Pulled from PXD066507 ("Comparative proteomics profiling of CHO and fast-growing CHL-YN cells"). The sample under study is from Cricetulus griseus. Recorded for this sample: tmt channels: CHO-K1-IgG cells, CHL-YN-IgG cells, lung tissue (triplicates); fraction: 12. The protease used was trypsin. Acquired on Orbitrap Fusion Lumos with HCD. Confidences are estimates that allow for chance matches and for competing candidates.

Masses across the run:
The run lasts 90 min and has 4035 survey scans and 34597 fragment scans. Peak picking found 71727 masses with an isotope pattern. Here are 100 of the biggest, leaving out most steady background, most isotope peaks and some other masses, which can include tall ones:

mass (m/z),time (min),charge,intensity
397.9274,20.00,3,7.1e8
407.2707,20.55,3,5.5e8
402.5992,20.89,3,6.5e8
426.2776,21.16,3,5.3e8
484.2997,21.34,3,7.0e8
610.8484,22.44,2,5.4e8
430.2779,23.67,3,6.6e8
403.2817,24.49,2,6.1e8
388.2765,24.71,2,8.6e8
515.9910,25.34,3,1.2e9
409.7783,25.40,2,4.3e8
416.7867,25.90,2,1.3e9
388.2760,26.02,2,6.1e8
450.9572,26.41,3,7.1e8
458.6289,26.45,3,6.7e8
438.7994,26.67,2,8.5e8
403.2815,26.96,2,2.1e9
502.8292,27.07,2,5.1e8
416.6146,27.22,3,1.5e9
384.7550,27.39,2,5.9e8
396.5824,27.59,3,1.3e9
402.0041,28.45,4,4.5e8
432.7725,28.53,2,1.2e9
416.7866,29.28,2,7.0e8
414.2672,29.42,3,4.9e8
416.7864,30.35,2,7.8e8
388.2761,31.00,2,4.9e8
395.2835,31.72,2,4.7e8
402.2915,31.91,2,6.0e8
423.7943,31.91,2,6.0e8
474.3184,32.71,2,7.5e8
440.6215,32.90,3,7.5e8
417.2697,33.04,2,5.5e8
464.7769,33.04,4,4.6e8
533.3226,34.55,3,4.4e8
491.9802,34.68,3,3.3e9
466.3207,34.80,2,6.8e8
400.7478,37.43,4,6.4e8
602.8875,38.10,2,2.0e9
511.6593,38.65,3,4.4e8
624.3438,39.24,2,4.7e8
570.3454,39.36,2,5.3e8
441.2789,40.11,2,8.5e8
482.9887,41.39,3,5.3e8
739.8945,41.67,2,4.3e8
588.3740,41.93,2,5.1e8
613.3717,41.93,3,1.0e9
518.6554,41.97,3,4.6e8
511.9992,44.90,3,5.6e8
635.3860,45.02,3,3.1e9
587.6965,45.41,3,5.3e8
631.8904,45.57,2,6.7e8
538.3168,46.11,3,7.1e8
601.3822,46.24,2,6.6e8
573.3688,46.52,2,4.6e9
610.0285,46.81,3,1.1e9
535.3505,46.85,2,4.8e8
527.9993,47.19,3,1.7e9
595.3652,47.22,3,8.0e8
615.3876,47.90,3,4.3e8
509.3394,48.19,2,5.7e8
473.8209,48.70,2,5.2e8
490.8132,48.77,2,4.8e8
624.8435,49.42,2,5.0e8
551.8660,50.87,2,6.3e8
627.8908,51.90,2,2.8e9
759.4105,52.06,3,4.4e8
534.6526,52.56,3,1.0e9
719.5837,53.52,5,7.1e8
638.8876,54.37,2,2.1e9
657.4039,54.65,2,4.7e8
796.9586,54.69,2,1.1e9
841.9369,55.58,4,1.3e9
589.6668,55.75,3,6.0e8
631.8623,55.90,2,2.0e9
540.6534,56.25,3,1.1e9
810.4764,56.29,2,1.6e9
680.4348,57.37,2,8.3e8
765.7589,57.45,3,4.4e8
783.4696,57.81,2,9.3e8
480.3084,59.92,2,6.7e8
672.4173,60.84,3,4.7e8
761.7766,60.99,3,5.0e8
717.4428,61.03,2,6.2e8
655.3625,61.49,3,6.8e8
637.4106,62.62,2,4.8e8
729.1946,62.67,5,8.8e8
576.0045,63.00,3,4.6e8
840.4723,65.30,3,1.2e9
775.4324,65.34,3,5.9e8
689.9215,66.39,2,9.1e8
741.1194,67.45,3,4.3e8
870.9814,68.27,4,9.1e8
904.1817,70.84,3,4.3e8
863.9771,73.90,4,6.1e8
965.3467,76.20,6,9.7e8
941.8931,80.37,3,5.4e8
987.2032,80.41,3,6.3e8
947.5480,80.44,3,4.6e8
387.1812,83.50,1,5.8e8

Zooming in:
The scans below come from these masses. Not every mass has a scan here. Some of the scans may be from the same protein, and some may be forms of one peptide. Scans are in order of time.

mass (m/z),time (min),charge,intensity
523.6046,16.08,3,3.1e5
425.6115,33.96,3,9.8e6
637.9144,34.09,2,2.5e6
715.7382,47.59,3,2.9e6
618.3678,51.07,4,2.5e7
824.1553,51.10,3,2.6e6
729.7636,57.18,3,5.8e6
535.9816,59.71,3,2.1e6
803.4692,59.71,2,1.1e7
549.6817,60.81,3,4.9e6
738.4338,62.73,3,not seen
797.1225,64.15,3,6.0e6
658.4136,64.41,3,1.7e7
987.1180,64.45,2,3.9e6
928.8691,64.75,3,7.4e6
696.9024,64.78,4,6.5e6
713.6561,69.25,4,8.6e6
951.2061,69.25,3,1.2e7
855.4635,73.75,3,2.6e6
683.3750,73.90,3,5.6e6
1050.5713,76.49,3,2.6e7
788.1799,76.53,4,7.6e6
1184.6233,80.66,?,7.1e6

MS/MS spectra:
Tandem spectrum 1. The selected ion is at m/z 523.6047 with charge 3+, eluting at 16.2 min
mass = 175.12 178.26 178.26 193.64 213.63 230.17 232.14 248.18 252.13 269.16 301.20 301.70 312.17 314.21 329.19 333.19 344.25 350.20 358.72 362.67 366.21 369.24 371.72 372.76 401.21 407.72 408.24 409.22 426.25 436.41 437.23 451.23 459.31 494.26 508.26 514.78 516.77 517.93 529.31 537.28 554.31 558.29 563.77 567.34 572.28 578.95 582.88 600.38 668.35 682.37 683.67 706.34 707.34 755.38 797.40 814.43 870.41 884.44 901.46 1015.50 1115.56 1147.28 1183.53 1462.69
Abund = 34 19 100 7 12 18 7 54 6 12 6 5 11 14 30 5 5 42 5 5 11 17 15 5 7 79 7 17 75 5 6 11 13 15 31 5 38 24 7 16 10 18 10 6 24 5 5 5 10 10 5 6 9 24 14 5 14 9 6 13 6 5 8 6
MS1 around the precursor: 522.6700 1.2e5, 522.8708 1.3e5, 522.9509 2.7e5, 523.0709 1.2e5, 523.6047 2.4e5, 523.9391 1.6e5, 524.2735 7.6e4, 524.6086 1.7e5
Peak assignments: y1 +R (175.12), y2 +G (232.14), y3 +P (329.19), y4 +P (426.25), y4^2+ (213.63), y5 +Q (554.31), y6 +N (668.35), y7 +S (755.38), y8 +D (870.41), y11 +PTD (1183.53), b1^2+ +[TMT6plex]-R (193.64), b4^2+ +PTD (350.20), b5 +D (814.43), b5^2+ (407.72), b6 +S (901.46), b6^2+ (451.23), b7 +N (1015.50), b7^2+ (508.26), b8^2+ +Q (572.28), y3-NH3 (312.17), y4-H2O (408.24), y4-NH3 (409.22), y5-NH3 (537.28), b3-NH3 (567.34), b4-NH3 (682.37), b5-NH3 (797.40), b6-NH3 (884.44), b8-NH3^2+ (563.77), prec-NH3^3+ (517.93), int. PPG (252.13), intact tag (230.17)
Possible peptides:
  [TMT6plex]-RPTDDSNQPPGR (confidence 0.99)

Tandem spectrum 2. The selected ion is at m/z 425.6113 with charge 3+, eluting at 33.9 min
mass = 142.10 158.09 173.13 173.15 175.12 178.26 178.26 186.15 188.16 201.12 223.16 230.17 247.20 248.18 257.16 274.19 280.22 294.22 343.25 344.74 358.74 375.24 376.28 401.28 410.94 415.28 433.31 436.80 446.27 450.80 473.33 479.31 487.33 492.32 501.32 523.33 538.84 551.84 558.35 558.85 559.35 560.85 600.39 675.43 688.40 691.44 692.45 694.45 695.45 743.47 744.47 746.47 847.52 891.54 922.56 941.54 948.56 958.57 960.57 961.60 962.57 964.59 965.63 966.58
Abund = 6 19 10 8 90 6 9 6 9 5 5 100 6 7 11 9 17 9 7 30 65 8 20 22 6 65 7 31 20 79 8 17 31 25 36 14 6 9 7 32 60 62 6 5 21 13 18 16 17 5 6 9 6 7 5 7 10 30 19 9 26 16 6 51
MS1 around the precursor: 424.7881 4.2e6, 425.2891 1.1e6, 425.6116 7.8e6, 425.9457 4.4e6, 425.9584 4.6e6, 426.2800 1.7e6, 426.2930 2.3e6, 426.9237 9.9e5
Peak assignments: y1 +R (175.12), y2 +V (274.19), y3 +T (375.24), y4 +A (446.27), y5 +L (559.35), y6 +E (688.40), b1^2+ +[TMT6plex]-K[TMT6plex] (294.22), b2^2+ +E (358.74), b3^2+ +L (415.28), b4^2+ +A (450.80), b5^2+ +T (501.32), y1-NH3 (158.09), y2-NH3 (257.16), b5-H2O^2+ (492.32), intact tag (230.17)
Possible peptides:
  [TMT6plex]-K[TMT6plex]ELATVR (confidence 0.99)

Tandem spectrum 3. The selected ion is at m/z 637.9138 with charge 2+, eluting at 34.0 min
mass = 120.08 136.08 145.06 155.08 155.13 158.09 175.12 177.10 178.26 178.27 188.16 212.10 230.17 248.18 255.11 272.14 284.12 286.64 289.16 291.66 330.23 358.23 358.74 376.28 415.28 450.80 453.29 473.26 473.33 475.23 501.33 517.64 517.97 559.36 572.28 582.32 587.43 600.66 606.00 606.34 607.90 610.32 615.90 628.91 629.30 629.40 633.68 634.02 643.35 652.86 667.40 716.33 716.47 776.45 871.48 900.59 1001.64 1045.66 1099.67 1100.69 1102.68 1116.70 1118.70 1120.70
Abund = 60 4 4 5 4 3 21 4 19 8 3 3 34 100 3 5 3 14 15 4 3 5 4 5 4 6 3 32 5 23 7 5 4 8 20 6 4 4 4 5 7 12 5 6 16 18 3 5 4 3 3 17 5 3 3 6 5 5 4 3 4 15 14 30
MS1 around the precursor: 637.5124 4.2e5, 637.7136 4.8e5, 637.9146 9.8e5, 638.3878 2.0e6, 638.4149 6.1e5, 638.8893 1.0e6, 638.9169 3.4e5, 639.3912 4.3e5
The same neutral mass as scan 2, in a different charge state and at about the same time. Recurring here: that scan's b4^2+, b5^2+, y1 and y5.
Peak assignments: y1 +R (175.12), y5 (559.36), b1 +[TMT6plex]-K[TMT6plex] (587.43), b2 +E (716.47), b4 +LA (900.59), b4^2+ (450.80), b5 +T (1001.64), b5^2+ (501.33), y1-NH3 (158.09), prec-H2O^2+ (628.91), prec-NH3^2+ (629.40), intact tag (230.17)
Possible peptides:
  [TMT6plex]-K[TMT6plex]ELATVR (confidence 0.90)

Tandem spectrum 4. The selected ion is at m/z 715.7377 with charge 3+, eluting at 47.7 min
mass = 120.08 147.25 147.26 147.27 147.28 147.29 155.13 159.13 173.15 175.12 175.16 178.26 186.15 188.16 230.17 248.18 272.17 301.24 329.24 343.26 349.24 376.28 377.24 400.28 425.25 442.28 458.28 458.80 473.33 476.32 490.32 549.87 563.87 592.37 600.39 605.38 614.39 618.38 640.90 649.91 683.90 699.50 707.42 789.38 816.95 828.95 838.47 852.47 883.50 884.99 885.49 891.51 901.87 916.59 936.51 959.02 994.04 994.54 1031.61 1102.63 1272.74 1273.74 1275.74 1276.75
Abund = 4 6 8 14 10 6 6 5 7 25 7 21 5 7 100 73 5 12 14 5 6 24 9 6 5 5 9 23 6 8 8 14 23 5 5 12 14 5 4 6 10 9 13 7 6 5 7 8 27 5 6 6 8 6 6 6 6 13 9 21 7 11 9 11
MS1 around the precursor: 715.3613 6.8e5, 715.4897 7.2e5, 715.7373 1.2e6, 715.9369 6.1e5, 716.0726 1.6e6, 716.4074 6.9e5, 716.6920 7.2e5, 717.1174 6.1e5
Peak assignments: y1 +R (175.12), y4 +PAV (442.28), y9 (883.50), y17^2+ (884.99), b1 +[TMT6plex]-F (377.24), b2 +I (490.32), b3 +Q (618.38), b6 +TTA (891.51), b13^2+ (816.95), b14^2+ +A (852.47), b16^2+ +PA (936.51), y4-NH3 (425.25), a1 (349.24), imm. F (120.08), intact tag (230.17), y17^2+ isotope (885.49)
Possible peptides:
  [TMT6plex]-FIQTTANTRPSVSAPAVR (confidence 0.99)

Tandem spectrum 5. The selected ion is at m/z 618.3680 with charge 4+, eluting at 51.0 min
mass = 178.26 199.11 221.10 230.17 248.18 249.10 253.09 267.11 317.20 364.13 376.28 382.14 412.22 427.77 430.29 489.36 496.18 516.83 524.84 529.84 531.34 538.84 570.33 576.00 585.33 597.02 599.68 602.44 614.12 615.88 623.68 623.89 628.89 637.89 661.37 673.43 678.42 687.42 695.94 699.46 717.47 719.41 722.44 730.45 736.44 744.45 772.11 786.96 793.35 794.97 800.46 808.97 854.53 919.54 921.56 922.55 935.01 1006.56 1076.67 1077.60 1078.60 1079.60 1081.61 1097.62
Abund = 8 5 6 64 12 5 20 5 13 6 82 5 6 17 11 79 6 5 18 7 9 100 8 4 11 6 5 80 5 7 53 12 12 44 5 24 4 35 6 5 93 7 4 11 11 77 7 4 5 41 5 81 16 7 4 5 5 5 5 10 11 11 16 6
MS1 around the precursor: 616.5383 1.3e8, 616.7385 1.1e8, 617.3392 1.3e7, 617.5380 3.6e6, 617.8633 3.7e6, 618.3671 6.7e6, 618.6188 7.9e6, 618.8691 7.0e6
Peak assignments: y1 +K[TMT6plex] (376.28), y2 +L (489.36), y3 +L (602.44), y4 +D (717.47), y5 +H (854.53), y5^2+ (427.77), y7 +NE (1097.62), b1 +[TMT6plex]-S (317.20), b2 +L (430.29), b3 +T (531.34), b5 +ST (719.41), b6 +K[TMT6plex] (1076.67), b6^2+ (538.84), b8^2+ +PT (637.89), b9^2+ +V (687.42), b10^2+ +N (744.45), b11^2+ +E (808.97), b12^3+ +H (585.33), b13^2+ +D (935.01), b13^3+ (623.68), b14^3+ +L (661.37), y4-H2O (699.46), y7-H2O (1079.60), b6-H2O^2+ (529.84), b8-H2O^2+ (628.89), b9-H2O^2+ (678.42), b11-NH3^2+ (800.46), prec-NH3^4+ (614.12), int. PT (199.11), int. EH-H2O (249.10), int. HD (253.09), int. EH (267.11), int. EHD-H2O (364.13), int. EHD (382.14), int. PTVN (412.22), int. NEHD (496.18), intact tag (230.17)
Possible peptides:
  [TMT6plex]-SLTSTK[TMT6plex]PTVNEHDLLK[TMT6plex] (confidence 0.99)

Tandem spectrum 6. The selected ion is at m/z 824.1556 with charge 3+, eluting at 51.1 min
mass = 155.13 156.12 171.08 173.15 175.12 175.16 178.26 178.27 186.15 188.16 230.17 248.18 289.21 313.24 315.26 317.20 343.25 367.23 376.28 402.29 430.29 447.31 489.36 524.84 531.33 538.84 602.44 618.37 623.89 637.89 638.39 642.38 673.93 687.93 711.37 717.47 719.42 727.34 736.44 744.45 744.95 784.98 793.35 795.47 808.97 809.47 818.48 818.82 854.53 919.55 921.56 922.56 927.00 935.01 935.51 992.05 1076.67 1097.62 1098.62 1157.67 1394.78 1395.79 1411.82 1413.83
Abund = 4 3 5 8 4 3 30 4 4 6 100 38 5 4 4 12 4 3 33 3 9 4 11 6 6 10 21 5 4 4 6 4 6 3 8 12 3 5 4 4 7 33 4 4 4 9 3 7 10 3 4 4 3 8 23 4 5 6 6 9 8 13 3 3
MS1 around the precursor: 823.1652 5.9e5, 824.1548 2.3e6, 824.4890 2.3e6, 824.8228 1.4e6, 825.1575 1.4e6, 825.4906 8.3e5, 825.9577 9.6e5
The same neutral mass as scan 5, in a different charge state and at about the same time. The peaks in common include that scan's b11^2+, b13^2+, y1, y2, y3, y4, y5 and y7.
Peak assignments: y1 +K[TMT6plex] (376.28), y2 +L (489.36), y3 +L (602.44), y4 +D (717.47), y5 +H (854.53), y7 +NE (1097.62), y10 +PTV (1394.78), b1 +[TMT6plex]-S (317.20), b2 +L (430.29), b3 +T (531.33), b4 +S (618.37), b5 +T (719.42), b6 +K[TMT6plex] (1076.67), b6^2+ (538.84), b8^2+ +PT (637.89), b10^2+ +VN (744.45), b11^2+ +E (808.97), b13^2+ +HD (935.01), a1 (289.21), a2 (402.29), prec-NH3^3+ (818.48), intact tag (230.17), b8^2+ isotope (638.39), b10^2+ isotope (744.95), prec-NH3^3+ isotope (818.82), y7 isotope (1098.62), y10 isotope (1395.79)
Possible peptides:
  [TMT6plex]-SLTSTK[TMT6plex]PTVNEHDLLK[TMT6plex] (confidence 0.99)

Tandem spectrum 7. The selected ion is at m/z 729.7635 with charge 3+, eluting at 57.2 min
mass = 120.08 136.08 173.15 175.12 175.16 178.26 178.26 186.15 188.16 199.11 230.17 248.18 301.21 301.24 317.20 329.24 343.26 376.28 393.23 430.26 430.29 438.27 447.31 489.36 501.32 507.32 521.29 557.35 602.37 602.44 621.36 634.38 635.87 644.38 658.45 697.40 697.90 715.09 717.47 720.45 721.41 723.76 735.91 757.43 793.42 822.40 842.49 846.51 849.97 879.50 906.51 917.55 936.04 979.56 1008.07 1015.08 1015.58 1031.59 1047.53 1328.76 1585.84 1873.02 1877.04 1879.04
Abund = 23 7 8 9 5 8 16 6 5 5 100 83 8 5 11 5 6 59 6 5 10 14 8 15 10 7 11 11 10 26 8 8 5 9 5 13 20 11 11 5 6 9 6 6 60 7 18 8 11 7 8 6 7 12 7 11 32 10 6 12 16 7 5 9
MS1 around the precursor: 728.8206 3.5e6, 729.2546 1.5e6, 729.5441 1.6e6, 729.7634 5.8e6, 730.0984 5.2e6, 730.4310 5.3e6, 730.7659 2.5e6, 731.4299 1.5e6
Peak assignments: y1 +K[TMT6plex] (376.28), y2 +L (489.36), y3 +L (602.44), y4 +D (717.47), y5 +E (846.51), y6 +A (917.55), y7 +N (1031.59), y10 +PTV (1328.76), y14^2+ (879.50), y15^2+ +L (936.04), b1 +[TMT6plex]-S (317.20), b2 +L (430.29), b3 +A (501.32), b4 +T (602.37), b6^2+ +TR (430.26), b10^2+ (635.87), b12^2+ +AE (735.91), b13 +D (1585.84), b13^2+ (793.42), b14^2+ +L (849.97), b15^2+ +L (906.51), b6-NH3 (842.49), prec-H2O^3+ (723.76), intact tag (230.17)
Possible peptides:
  [TMT6plex]-SLATTRPTVNAEDLLK[TMT6plex] (confidence 0.99)

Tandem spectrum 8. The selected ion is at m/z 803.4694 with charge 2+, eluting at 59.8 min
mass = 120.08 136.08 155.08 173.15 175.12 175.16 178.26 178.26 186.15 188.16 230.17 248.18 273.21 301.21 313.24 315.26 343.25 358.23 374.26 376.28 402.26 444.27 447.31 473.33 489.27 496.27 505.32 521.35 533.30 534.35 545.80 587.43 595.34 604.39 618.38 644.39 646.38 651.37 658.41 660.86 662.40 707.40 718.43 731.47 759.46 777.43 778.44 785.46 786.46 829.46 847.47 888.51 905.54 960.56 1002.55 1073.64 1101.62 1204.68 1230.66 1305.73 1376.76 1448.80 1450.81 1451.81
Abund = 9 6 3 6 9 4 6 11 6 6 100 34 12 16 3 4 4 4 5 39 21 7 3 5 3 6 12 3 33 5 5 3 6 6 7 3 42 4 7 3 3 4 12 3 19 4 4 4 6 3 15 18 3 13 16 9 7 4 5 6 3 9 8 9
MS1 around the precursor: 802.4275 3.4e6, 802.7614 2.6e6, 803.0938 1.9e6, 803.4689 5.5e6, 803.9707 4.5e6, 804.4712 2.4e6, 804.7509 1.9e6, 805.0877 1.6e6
Peak assignments: y1 +K[TMT6plex] (376.28), y2 +E (505.32), y3 +V (604.39), y4 +N (718.43), y5 +E (847.47), y6 +I (960.56), y7 +L (1073.64), y8 +M (1204.68), y9 +T (1305.73), b1 +[TMT6plex]-A (301.21), b2 +T (402.26), b3 +M (533.30), b4 +L (646.38), b5 +I (759.46), b6 +E (888.51), b7 +N (1002.55), b8 +V (1101.62), b9 +E (1230.66), y5-H2O (829.46), a1 (273.21), a2 (374.26), a4 (618.38), a5 (731.47), intact tag (230.17)
Possible peptides:
  [TMT6plex]-ATMLIENVEK[TMT6plex] (confidence 0.99)

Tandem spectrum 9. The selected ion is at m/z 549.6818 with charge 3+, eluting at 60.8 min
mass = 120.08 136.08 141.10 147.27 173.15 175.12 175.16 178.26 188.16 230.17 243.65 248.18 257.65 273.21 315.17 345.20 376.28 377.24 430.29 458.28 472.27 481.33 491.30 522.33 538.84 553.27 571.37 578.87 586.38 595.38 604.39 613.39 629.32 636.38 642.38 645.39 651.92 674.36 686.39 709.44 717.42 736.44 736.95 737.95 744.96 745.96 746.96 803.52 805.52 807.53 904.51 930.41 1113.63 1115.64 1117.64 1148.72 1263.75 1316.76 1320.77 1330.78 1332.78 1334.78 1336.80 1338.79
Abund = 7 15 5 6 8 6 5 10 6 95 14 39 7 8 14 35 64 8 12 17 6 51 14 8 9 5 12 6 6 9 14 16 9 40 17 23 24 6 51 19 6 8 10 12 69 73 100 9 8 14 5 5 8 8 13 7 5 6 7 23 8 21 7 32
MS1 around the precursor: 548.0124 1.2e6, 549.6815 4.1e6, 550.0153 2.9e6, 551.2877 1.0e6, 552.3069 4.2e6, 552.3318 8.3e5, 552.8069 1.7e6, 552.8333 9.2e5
Peak assignments: y1 +K[TMT6plex] (376.28), y2 +D (491.30), y3 +L (604.39), y4^2+ +K[TMT6plex] (481.33), y5^2+ +D (538.84), y6^2+ +L (595.38), y7^2+ +L (651.92), b1 +[TMT6plex]-D (345.20), b2 +L (458.28), b3 +L (571.37), b4 +D (686.39), b5^2+ +K[TMT6plex] (522.33), b6^2+ +L (578.87), b7^2+ +D (636.38), y3-H2O (586.38), a2 (430.29), intact tag (230.17)
Possible peptides:
  [TMT6plex]-DLLDK[TMT6plex]LDK[TMT6plex] (confidence 0.99)

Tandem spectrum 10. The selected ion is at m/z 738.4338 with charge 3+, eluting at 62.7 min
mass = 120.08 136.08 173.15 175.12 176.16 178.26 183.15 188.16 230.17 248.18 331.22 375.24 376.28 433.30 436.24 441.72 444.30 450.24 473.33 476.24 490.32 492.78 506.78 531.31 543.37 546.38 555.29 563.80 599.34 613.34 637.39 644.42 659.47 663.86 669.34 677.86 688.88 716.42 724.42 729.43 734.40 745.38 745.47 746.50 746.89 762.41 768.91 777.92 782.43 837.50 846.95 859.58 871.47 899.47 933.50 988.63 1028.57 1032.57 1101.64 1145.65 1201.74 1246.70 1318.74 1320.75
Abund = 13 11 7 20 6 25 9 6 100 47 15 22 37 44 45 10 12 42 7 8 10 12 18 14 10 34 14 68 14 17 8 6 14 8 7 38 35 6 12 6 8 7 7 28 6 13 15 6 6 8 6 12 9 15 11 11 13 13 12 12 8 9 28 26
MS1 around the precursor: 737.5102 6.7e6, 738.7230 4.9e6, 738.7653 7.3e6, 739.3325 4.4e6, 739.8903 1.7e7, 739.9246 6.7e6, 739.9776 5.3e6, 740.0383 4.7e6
Peak assignments: y1 +K[TMT6plex] (376.28), y2 +G (433.30), y3 +L (546.38), y4 +L (659.47), y5 +S (746.50), y6 +L (859.58), y7 +E (988.63), y9 +NV (1201.74), b4 (762.41), b5 +H (899.47), b5^2+ (450.24), b6^2+ +I (506.78), b7^2+ +N (563.80), b8^2+ +V (613.34), b9^2+ +E (677.86), b10^2+ +L (734.40), b11^2+ +S (777.92), b4-NH3 (745.38), b5-NH3^2+ (441.72), b7-NH3^2+ (555.29), b9-NH3^2+ (669.34), b11-H2O^2+ (768.91), a5 (871.47), imm. F (120.08), intact tag (230.17)
Possible peptides:
  [TMT6plex]-RDFNHINVELSLLGK[TMT6plex] (confidence 0.99)

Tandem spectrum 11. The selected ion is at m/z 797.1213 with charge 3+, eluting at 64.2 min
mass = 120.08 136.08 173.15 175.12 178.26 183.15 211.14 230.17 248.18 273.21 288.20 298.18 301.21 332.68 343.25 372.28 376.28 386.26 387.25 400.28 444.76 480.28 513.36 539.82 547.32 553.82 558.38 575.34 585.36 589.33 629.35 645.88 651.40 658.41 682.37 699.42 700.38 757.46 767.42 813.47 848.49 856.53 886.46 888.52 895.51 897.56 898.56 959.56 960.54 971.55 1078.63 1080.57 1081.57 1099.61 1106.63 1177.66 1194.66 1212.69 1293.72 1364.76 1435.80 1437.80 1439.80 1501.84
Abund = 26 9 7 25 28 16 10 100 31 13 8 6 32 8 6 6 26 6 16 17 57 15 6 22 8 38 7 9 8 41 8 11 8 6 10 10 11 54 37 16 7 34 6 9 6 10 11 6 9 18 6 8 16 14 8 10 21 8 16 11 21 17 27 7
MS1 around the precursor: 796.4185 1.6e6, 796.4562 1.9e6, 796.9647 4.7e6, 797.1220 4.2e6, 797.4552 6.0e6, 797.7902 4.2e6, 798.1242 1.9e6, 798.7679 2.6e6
Peak assignments: y1 +R (175.12), y5 (547.32), y7 +PL (757.46), y8 +V (856.53), y9 +D (971.55), y10 +Q (1099.61), y11 +L (1212.69), y14 +AFA (1501.84), b1 +[TMT6plex]-A (301.21), b3^2+ +K[TMT6plex]D (387.25), b4 +D (888.52), b4^2+ (444.76), b5 +A (959.56), b5^2+ (480.28), b6 +F (1106.63), b6^2+ (553.82), b7 +A (1177.66), b7^2+ (589.33), b8^2+ +L (645.88), b10^2+ +QD (767.42), a1 (273.21), a6 (1078.63), int. PL-CO (183.15), int. PL (211.14), int. PLS (298.18), imm. F (120.08), intact tag (230.17)
Possible peptides:
  [TMT6plex]-AK[TMT6plex]DDAFALQDVPLSSVVR (confidence 0.99)

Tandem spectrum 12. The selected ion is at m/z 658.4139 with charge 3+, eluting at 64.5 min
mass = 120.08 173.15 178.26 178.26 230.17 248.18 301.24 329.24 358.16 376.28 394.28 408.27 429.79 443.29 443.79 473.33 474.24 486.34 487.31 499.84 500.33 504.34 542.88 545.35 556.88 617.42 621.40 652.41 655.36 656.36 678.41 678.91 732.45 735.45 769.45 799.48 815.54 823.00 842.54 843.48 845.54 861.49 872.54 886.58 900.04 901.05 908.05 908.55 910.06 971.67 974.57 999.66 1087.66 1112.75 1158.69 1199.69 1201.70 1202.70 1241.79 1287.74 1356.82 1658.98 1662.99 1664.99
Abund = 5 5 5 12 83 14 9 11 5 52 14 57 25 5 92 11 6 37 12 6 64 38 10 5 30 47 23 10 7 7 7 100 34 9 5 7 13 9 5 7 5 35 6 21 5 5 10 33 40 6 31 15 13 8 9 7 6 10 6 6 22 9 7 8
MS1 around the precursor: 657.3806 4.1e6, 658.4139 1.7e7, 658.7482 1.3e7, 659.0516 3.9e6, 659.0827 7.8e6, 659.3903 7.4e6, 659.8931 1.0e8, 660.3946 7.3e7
Peak assignments: y1 +K[TMT6plex] (376.28), y2 +Q (504.34), y3 +L (617.42), y4 +D (732.45), y5 +E (861.49), y6 +L (974.57), y7 +I (1087.66), y8 +A (1158.69), y9 +E (1287.74), y10^2+ +K[TMT6plex] (823.00), b1 +[TMT6plex]-V (329.24), b3 +K[TMT6plex]E (815.54), b3^2+ (408.27), b4 +A (886.58), b4^2+ (443.79), b5 +I (999.66), b5^2+ (500.33), b6 +L (1112.75), b6^2+ (556.88), b7 +E (1241.79), b7^2+ (621.40), b8 +D (1356.82), b8^2+ (678.91), b9^2+ +L (735.45), b10^2+ +Q (799.48), y2-NH3 (487.31), y5-H2O (843.48), a1 (301.24), a5 (971.67), prec-H2O^3+ (652.41), int. LED (358.16), intact tag (230.17)
Possible peptides:
  [TMT6plex]-VK[TMT6plex]EAILEDLQK[TMT6plex] (confidence 0.99)

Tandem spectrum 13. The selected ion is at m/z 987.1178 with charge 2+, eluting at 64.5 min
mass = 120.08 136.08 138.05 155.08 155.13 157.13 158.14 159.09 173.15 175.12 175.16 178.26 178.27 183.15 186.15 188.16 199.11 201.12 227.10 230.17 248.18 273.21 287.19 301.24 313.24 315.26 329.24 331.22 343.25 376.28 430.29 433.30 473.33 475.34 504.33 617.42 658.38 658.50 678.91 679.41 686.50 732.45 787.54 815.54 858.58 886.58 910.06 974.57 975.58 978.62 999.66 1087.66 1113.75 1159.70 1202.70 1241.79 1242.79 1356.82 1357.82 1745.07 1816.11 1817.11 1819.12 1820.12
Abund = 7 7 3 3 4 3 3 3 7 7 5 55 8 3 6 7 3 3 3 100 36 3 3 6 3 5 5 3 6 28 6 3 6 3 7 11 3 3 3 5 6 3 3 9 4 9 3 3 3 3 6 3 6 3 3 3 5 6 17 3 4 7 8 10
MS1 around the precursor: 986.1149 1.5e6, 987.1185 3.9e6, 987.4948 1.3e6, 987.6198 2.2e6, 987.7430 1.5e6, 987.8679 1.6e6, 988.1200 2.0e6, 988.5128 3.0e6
Same neutral mass as scan 12, in a different charge state and at about the same time. Shared peaks include that scan's b8, b8^2+, y1, y2, y3, y4, y6 and y7.
Peak assignments: y1 +K[TMT6plex] (376.28), y2 +Q (504.33), y3 +L (617.42), y4 +D (732.45), y6 +LE (974.57), y7 +I (1087.66), b1 +[TMT6plex]-V (329.24), b2 +K[TMT6plex] (686.50), b3 +E (815.54), b4 +A (886.58), b5 +I (999.66), b7 +LE (1241.79), b8 +D (1356.82), b8^2+ (678.91), a1 (301.24), a2 (658.50), a3 (787.54), a4 (858.58), intact tag (230.17), y6 isotope (975.58)
Possible peptides:
  [TMT6plex]-VK[TMT6plex]EAILEDLQK[TMT6plex] (confidence 0.99)

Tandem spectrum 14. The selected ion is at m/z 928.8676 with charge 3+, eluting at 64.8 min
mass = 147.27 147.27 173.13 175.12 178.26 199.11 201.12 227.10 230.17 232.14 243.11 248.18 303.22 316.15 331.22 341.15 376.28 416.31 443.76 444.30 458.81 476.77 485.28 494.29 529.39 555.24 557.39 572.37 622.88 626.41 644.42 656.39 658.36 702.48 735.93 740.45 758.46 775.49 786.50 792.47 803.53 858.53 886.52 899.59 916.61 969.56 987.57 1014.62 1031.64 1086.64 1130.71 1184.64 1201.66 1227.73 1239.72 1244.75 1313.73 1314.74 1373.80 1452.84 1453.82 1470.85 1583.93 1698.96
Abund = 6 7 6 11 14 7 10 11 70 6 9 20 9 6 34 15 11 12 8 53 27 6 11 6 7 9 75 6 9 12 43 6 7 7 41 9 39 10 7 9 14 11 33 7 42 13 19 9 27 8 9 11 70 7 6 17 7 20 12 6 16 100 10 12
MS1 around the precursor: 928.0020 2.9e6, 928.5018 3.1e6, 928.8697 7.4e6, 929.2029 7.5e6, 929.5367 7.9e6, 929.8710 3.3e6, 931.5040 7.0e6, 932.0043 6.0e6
Peak assignments: y1 +R (175.12), y2 +G (232.14), y4 +LK[TMT6plex] (702.48), y5 +T (803.53), y6 +I (916.61), y6^2+ (458.81), y7 +D (1031.64), y8 +V (1130.71), y9 +N (1244.75), y9^2+ (622.88), y10 +E (1373.80), y11 +P (1470.85), y11^2+ (735.93), y12 +I (1583.93), y12^2+ (792.47), y13 +D (1698.96), b1 +[TMT6plex]-T (331.22), b2 +I (444.30), b3 +L (557.39), b4 +S (644.42), b5 +N (758.46), b6 +Q (886.52), b7 +T (987.57), b8 +V (1086.64), b9 +D (1201.66), b10 +I (1314.74), y3-NH3 (572.37), y5-NH3 (786.50), y6-NH3 (899.59), y7-NH3 (1014.62), y9-NH3 (1227.73), y11-H2O (1452.84), y11-NH3 (1453.82), b4-H2O (626.41), b5-H2O (740.45), b7-H2O (969.56), b9-NH3 (1184.64), a1 (303.22), a2 (416.31), a3 (529.39), a6 (858.53), int. LS-CO (173.13), int. PE-CO (199.11), int. LS (201.12), int. PE (227.10), int. NQ (243.11), int. TVD (316.15), int. PEN (341.15), int. PENVD (555.24), intact tag (230.17)
Possible peptides:
  [TMT6plex]-TILSNQTVDIPENVDITLK[TMT6plex]GR (confidence 0.99)

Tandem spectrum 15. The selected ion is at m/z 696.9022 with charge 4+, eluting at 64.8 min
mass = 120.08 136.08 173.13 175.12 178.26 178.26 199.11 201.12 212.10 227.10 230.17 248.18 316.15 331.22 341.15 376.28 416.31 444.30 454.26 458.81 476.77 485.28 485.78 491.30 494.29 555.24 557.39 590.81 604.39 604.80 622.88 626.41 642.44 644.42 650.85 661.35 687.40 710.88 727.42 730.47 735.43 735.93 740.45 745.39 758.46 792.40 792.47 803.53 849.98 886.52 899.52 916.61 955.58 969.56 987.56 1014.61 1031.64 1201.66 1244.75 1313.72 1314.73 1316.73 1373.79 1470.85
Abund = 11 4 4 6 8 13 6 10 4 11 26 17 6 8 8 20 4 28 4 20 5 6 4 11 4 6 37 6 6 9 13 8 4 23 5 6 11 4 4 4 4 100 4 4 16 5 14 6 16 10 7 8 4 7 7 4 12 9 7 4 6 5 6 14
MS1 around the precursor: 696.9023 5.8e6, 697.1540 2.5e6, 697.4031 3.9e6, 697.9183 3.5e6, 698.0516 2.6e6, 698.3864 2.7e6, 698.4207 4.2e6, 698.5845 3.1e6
Same neutral mass as scan 14, at another charge and at about the same time. Shared peaks include scan 14's y6^2+, y7, y9, y9^2+, y10, y11, y11^2+ and y12^2+.
Peak assignments: y1 +R (175.12), y5 (803.53), y6 +I (916.61), y6^2+ (458.81), y7 +D (1031.64), y9 +NV (1244.75), y9^2+ (622.88), y10 +E (1373.79), y10^2+ (687.40), y11 +P (1470.85), y11^2+ (735.93), y12^2+ +I (792.47), y13^2+ +D (849.98), y14^2+ +V (899.52), b1 +[TMT6plex]-T (331.22), b2 +I (444.30), b3 +L (557.39), b4 +S (644.42), b5 +N (758.46), b6 +Q (886.52), b7 +T (987.56), b9 +VD (1201.66), y7-NH3 (1014.61), y11-NH3^2+ (727.42), b4-H2O (626.41), b5-H2O (740.45), b7-H2O (969.56), a2 (416.31), a5 (730.47), int. LS-CO (173.13), int. PE-CO (199.11), int. LS (201.12), int. PE (227.10), int. TVD (316.15), int. PEN (341.15), int. PENVD (555.24), intact tag (230.17)
Possible peptides:
  [TMT6plex]-TILSNQTVDIPENVDITLK[TMT6plex]GR (confidence 0.99)

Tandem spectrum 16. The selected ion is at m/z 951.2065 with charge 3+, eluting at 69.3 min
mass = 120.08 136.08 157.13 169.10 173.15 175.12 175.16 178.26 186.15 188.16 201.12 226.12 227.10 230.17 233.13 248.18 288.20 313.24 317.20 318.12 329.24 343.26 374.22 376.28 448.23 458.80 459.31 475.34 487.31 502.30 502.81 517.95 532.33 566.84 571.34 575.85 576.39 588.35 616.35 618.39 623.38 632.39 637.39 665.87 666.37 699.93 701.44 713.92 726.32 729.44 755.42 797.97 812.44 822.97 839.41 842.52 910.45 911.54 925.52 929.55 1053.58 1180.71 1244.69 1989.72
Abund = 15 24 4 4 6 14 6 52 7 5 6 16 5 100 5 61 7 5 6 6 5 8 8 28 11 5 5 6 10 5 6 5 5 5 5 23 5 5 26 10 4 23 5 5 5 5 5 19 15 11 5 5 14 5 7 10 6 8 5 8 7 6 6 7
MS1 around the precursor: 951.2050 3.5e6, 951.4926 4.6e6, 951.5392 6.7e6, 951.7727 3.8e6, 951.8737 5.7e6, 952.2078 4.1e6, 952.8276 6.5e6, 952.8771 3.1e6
Peak assignments: y1 +K[TMT6plex] (376.28), y3 +NF (637.39), y6 +GK[TMT6plex]E (1180.71), b1 +[TMT6plex]-S (317.20), b2 +G (374.22), b3 +I (487.31), b4 +E (616.35), b5 +I (729.44), b6 +L (842.52), b7 +S (929.55), b10 +LSD (1244.69), y15-NH3^2+ (1053.58), b7-H2O (911.54), a3 (459.31), a4 (588.35), a5 (701.44), imm. F (120.08), intact tag (230.17)
Possible peptides:
  [TMT6plex]-SGIEILSLSDAENLGK[TMT6plex]ENFK[TMT6plex] (confidence 0.99)

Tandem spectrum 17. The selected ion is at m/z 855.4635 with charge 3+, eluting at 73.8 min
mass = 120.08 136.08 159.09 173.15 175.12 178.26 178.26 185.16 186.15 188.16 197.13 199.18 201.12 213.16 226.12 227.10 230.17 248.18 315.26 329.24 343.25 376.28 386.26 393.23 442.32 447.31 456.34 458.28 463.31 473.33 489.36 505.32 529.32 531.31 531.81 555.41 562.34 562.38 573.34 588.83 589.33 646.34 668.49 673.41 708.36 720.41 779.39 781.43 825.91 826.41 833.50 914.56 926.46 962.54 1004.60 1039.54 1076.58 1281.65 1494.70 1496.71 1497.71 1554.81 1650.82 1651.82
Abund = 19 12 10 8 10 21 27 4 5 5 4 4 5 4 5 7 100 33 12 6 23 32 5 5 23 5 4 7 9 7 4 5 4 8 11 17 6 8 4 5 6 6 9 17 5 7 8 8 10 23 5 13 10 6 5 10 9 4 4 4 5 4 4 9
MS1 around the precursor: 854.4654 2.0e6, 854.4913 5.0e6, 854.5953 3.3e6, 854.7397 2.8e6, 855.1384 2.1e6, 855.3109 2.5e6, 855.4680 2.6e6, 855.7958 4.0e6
Peak assignments: y1 +K[TMT6plex] (376.28), y2 +E (505.32), y3 +G (562.34), y7^2+ (531.31), y8^2+ +D (588.83), y9^2+ +D (646.34), y12 +PFD (1650.82), y12^2+ (825.91), y16^3+ (708.36), b1 +[TMT6plex]-I (343.25), b2 +V (442.32), b3 +I (555.41), b4 +I (668.49), b6 +MD (914.56), a1 (315.26), imm. F (120.08), intact tag (230.17), y8^2+ isotope (589.33)
Possible peptides:
  [TMT6plex]-IVIIMDPFDDDLTERGEK[TMT6plex] (confidence 0.99)

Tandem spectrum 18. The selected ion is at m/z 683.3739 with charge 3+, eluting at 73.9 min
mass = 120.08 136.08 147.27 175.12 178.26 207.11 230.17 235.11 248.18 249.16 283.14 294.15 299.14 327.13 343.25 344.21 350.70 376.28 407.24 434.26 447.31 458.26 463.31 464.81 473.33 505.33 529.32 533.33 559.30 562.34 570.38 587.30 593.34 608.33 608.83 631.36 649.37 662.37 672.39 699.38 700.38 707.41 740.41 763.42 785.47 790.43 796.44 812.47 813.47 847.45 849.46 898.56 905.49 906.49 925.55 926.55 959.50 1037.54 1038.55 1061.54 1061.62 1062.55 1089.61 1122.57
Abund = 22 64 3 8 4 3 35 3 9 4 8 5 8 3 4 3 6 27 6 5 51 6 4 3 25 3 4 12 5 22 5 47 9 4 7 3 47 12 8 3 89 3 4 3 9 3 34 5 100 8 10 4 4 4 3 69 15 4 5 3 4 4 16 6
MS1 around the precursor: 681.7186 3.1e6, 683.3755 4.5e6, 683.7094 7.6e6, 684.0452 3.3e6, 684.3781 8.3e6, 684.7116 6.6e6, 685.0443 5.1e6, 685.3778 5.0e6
Peak assignments: y1 +K[TMT6plex] (376.28), y2 +A (447.31), y3 +D (562.34), y4 +S (649.37), y5 +F (796.44), y6 +Y (959.50), y7 +Y (1122.57), b1 +[TMT6plex]-N (344.21), b2 +N (458.26), b3 +E (587.30), b4 +L (700.38), b5 +I (813.47), b6 +L (926.55), b7 +Y (1089.61), y4-H2O (631.36), a3 (559.30), a4 (672.39), a5 (785.47), a6 (898.56), a7 (1061.62), int. FS-CO (207.11), int. FS (235.11), int. YY-CO (299.14), int. YY (327.13), imm. F (120.08), imm. Y (136.08), intact tag (230.17)
Possible peptides:
  [TMT6plex]-NNELILYYFSDAK[TMT6plex] (confidence 0.99)

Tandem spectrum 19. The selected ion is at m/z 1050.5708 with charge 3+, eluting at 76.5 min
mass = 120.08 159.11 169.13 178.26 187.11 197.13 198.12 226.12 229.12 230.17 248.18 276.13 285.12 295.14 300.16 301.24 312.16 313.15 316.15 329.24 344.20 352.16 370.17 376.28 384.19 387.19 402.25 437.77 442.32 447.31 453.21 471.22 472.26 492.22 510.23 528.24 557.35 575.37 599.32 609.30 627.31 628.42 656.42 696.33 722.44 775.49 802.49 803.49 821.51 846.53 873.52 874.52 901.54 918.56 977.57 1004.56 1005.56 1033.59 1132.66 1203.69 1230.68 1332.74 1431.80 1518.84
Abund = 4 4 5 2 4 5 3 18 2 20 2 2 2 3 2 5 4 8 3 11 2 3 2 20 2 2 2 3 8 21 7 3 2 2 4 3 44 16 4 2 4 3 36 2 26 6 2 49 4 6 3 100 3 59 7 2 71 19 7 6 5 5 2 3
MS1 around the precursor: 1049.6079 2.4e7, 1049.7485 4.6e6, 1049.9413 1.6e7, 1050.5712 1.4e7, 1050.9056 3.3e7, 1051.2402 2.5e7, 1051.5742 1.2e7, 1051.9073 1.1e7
Peak assignments: y1 +K[TMT6plex] (376.28), y2 +A (447.31), y3 +Q (575.37), y4 +F (722.44), y5 +V (821.51), y6 +P (918.56), y7 +D (1033.59), y8 +V (1132.66), y9 +A (1203.69), y10 +E (1332.74), y11 +V (1431.80), y12 +S (1518.84), b1 +[TMT6plex]-V (329.24), b2 +I (442.32), b3 +D (557.35), b4 +V (656.42), b5 +F (803.49), b6 +A (874.52), b7 +M (1005.56), b9 +PQ (1230.68), y6-NH3 (901.54), a1 (301.24), a4 (628.42), a5 (775.49), a6 (846.53), a7 (977.57), int. VS-CO (159.11), int. PV-CO (169.13), int. VS (187.11), int. PV (197.13), int. PQ-CO (198.12), int. PQ (226.12), int. ID (229.12), int. FQ (276.13), int. PQS-H2O (295.14), int. VEA (300.16), int. VDP (312.16), int. PQS (313.15), int. SVE (316.15), int. PVF (344.20), int. PQSG (370.17), int. SVEA (387.19), int. PQSGT (471.22), int. PVFQ (472.26), int. PQSGTG (528.24), imm. F (120.08), intact tag (230.17)
Possible peptides:
  [TMT6plex]-VIDVFAMPQSGTGVSVEAVDPVFQAK[TMT6plex] (confidence 0.99)

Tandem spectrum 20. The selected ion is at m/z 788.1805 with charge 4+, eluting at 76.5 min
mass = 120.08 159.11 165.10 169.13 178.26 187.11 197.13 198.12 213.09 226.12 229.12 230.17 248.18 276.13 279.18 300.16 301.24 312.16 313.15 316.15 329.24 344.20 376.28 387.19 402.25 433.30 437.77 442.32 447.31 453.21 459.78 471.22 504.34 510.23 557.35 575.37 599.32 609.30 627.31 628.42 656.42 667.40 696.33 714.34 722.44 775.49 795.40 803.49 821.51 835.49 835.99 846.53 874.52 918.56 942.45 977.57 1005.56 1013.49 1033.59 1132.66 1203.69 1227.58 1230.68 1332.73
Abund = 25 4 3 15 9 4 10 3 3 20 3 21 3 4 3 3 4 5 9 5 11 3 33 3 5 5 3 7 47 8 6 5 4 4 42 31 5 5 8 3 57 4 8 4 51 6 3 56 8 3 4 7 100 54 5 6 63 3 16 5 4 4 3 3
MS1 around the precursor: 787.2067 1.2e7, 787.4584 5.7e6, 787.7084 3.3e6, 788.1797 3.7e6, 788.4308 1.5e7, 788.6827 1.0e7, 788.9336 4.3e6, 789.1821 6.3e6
Same neutral mass as scan 19, in a different charge state and at about the same time. Shared peaks include scan 19's y3, y4, y5, y6, y7, y8, y9 and y10.
Peak assignments: y1 +K[TMT6plex] (376.28), y2 +A (447.31), y3 +Q (575.37), y4 +F (722.44), y5 +V (821.51), y6 +P (918.56), y6^2+ (459.78), y7 +D (1033.59), y8 +V (1132.66), y9 +A (1203.69), y10 +E (1332.73), b1 +[TMT6plex]-V (329.24), b2 +I (442.32), b3 +D (557.35), b4 +V (656.42), b5 +F (803.49), b6 +A (874.52), b7 +M (1005.56), b9 +PQ (1230.68), a1 (301.24), a4 (628.42), a5 (775.49), a6 (846.53), a7 (977.57), int. VS-CO (159.11), int. PV-CO (169.13), int. VS (187.11), int. PV (197.13), int. PQ-CO (198.12), int. DP (213.09), int. PQ (226.12), int. ID (229.12), int. FQ (276.13), int. VEA (300.16), int. VDP (312.16), int. PQS (313.15), int. SVE (316.15), int. PVF (344.20), int. SVEA (387.19), int. PQSGT (471.22), imm. F (120.08), intact tag (230.17)
Possible peptides:
  [TMT6plex]-VIDVFAMPQSGTGVSVEAVDPVFQAK[TMT6plex] (confidence 0.99)

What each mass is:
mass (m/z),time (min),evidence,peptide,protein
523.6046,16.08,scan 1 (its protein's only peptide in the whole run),[TMT6plex]-RPTDDSNQPPGR,Disco-interacting protein 2 homolog C isoform X2 (A0A9J7JI53) (rests on one peptide)
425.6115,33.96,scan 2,[TMT6plex]-K[TMT6plex]ELATVR,Large ribosomal subunit protein uL6 (G3GY37)
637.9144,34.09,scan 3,[TMT6plex]-K[TMT6plex]ELATVR,Large ribosomal subunit protein uL6 (G3GY37)
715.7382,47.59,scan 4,[TMT6plex]-FIQTTANTRPSVSAPAVR,Sbno1
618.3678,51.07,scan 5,[TMT6plex]-SLTSTK[TMT6plex]PTVNEHDLLK[TMT6plex],Vps4b
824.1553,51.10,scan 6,[TMT6plex]-SLTSTK[TMT6plex]PTVNEHDLLK[TMT6plex],Vps4b
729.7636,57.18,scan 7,[TMT6plex]-SLATTRPTVNAEDLLK[TMT6plex],a variant or close relative of Vps4b
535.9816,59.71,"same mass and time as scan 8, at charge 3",[TMT6plex]-ATMLIENVEK[TMT6plex],Acsl5
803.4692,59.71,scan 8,[TMT6plex]-ATMLIENVEK[TMT6plex],Acsl5
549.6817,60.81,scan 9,[TMT6plex]-DLLDK[TMT6plex]LDK[TMT6plex],Sbno1
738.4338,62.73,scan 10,[TMT6plex]-RDFNHINVELSLLGK[TMT6plex],Large ribosomal subunit protein uL6 (G3GY37)
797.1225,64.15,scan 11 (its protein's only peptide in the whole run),[TMT6plex]-AK[TMT6plex]DDAFALQDVPLSSVVR,Mrpl11 (rests on one peptide)
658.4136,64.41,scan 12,[TMT6plex]-VK[TMT6plex]EAILEDLQK[TMT6plex],Acsl5
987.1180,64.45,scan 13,[TMT6plex]-VK[TMT6plex]EAILEDLQK[TMT6plex],Acsl5
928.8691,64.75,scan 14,[TMT6plex]-TILSNQTVDIPENVDITLK[TMT6plex]GR,Large ribosomal subunit protein uL6 (G3GY37)
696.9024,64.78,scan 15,[TMT6plex]-TILSNQTVDIPENVDITLK[TMT6plex]GR,Large ribosomal subunit protein uL6 (G3GY37)
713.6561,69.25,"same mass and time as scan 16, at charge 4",[TMT6plex]-SGIEILSLSDAENLGK[TMT6plex]ENFK[TMT6plex],Acsl5
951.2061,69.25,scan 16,[TMT6plex]-SGIEILSLSDAENLGK[TMT6plex]ENFK[TMT6plex],Acsl5
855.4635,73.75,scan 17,[TMT6plex]-IVIIMDPFDDDLTERGEK[TMT6plex],Acsl5
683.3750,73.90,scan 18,[TMT6plex]-NNELILYYFSDAK[TMT6plex],Acsl5
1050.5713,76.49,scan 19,[TMT6plex]-VIDVFAMPQSGTGVSVEAVDPVFQAK[TMT6plex],Psmd14
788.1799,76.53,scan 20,[TMT6plex]-VIDVFAMPQSGTGVSVEAVDPVFQAK[TMT6plex],Psmd14
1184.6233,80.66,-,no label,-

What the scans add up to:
- Scans 2, 3, 10, 14 and 15: 3 peptides of Large ribosomal subunit protein uL6 (I79_002692, G3GY37). These scans cover residues 3-23, 36-50 and 65-71 of its 199 residues.
- Scans 4 and 9: 2 peptides of Protein strawberry notch homolog 1 (Sbno1, A0A8C2MLK1). These scans cover residues 122-139 and 856-863 of its 1392 residues.
- Scans 5, 6 and 7: 2 peptides of vesicle-fusing ATPase (Vps4b, A0A8C2MFM1) or of its close relatives.
- Scans 8, 12, 13, 16, 17 and 18: 5 peptides of Long-chain-fatty-acid--CoA ligase (Acsl5, A0A8C2MK35). These scans cover residues 63-75, 191-200, 208-245 and 615-625 of its 683 residues.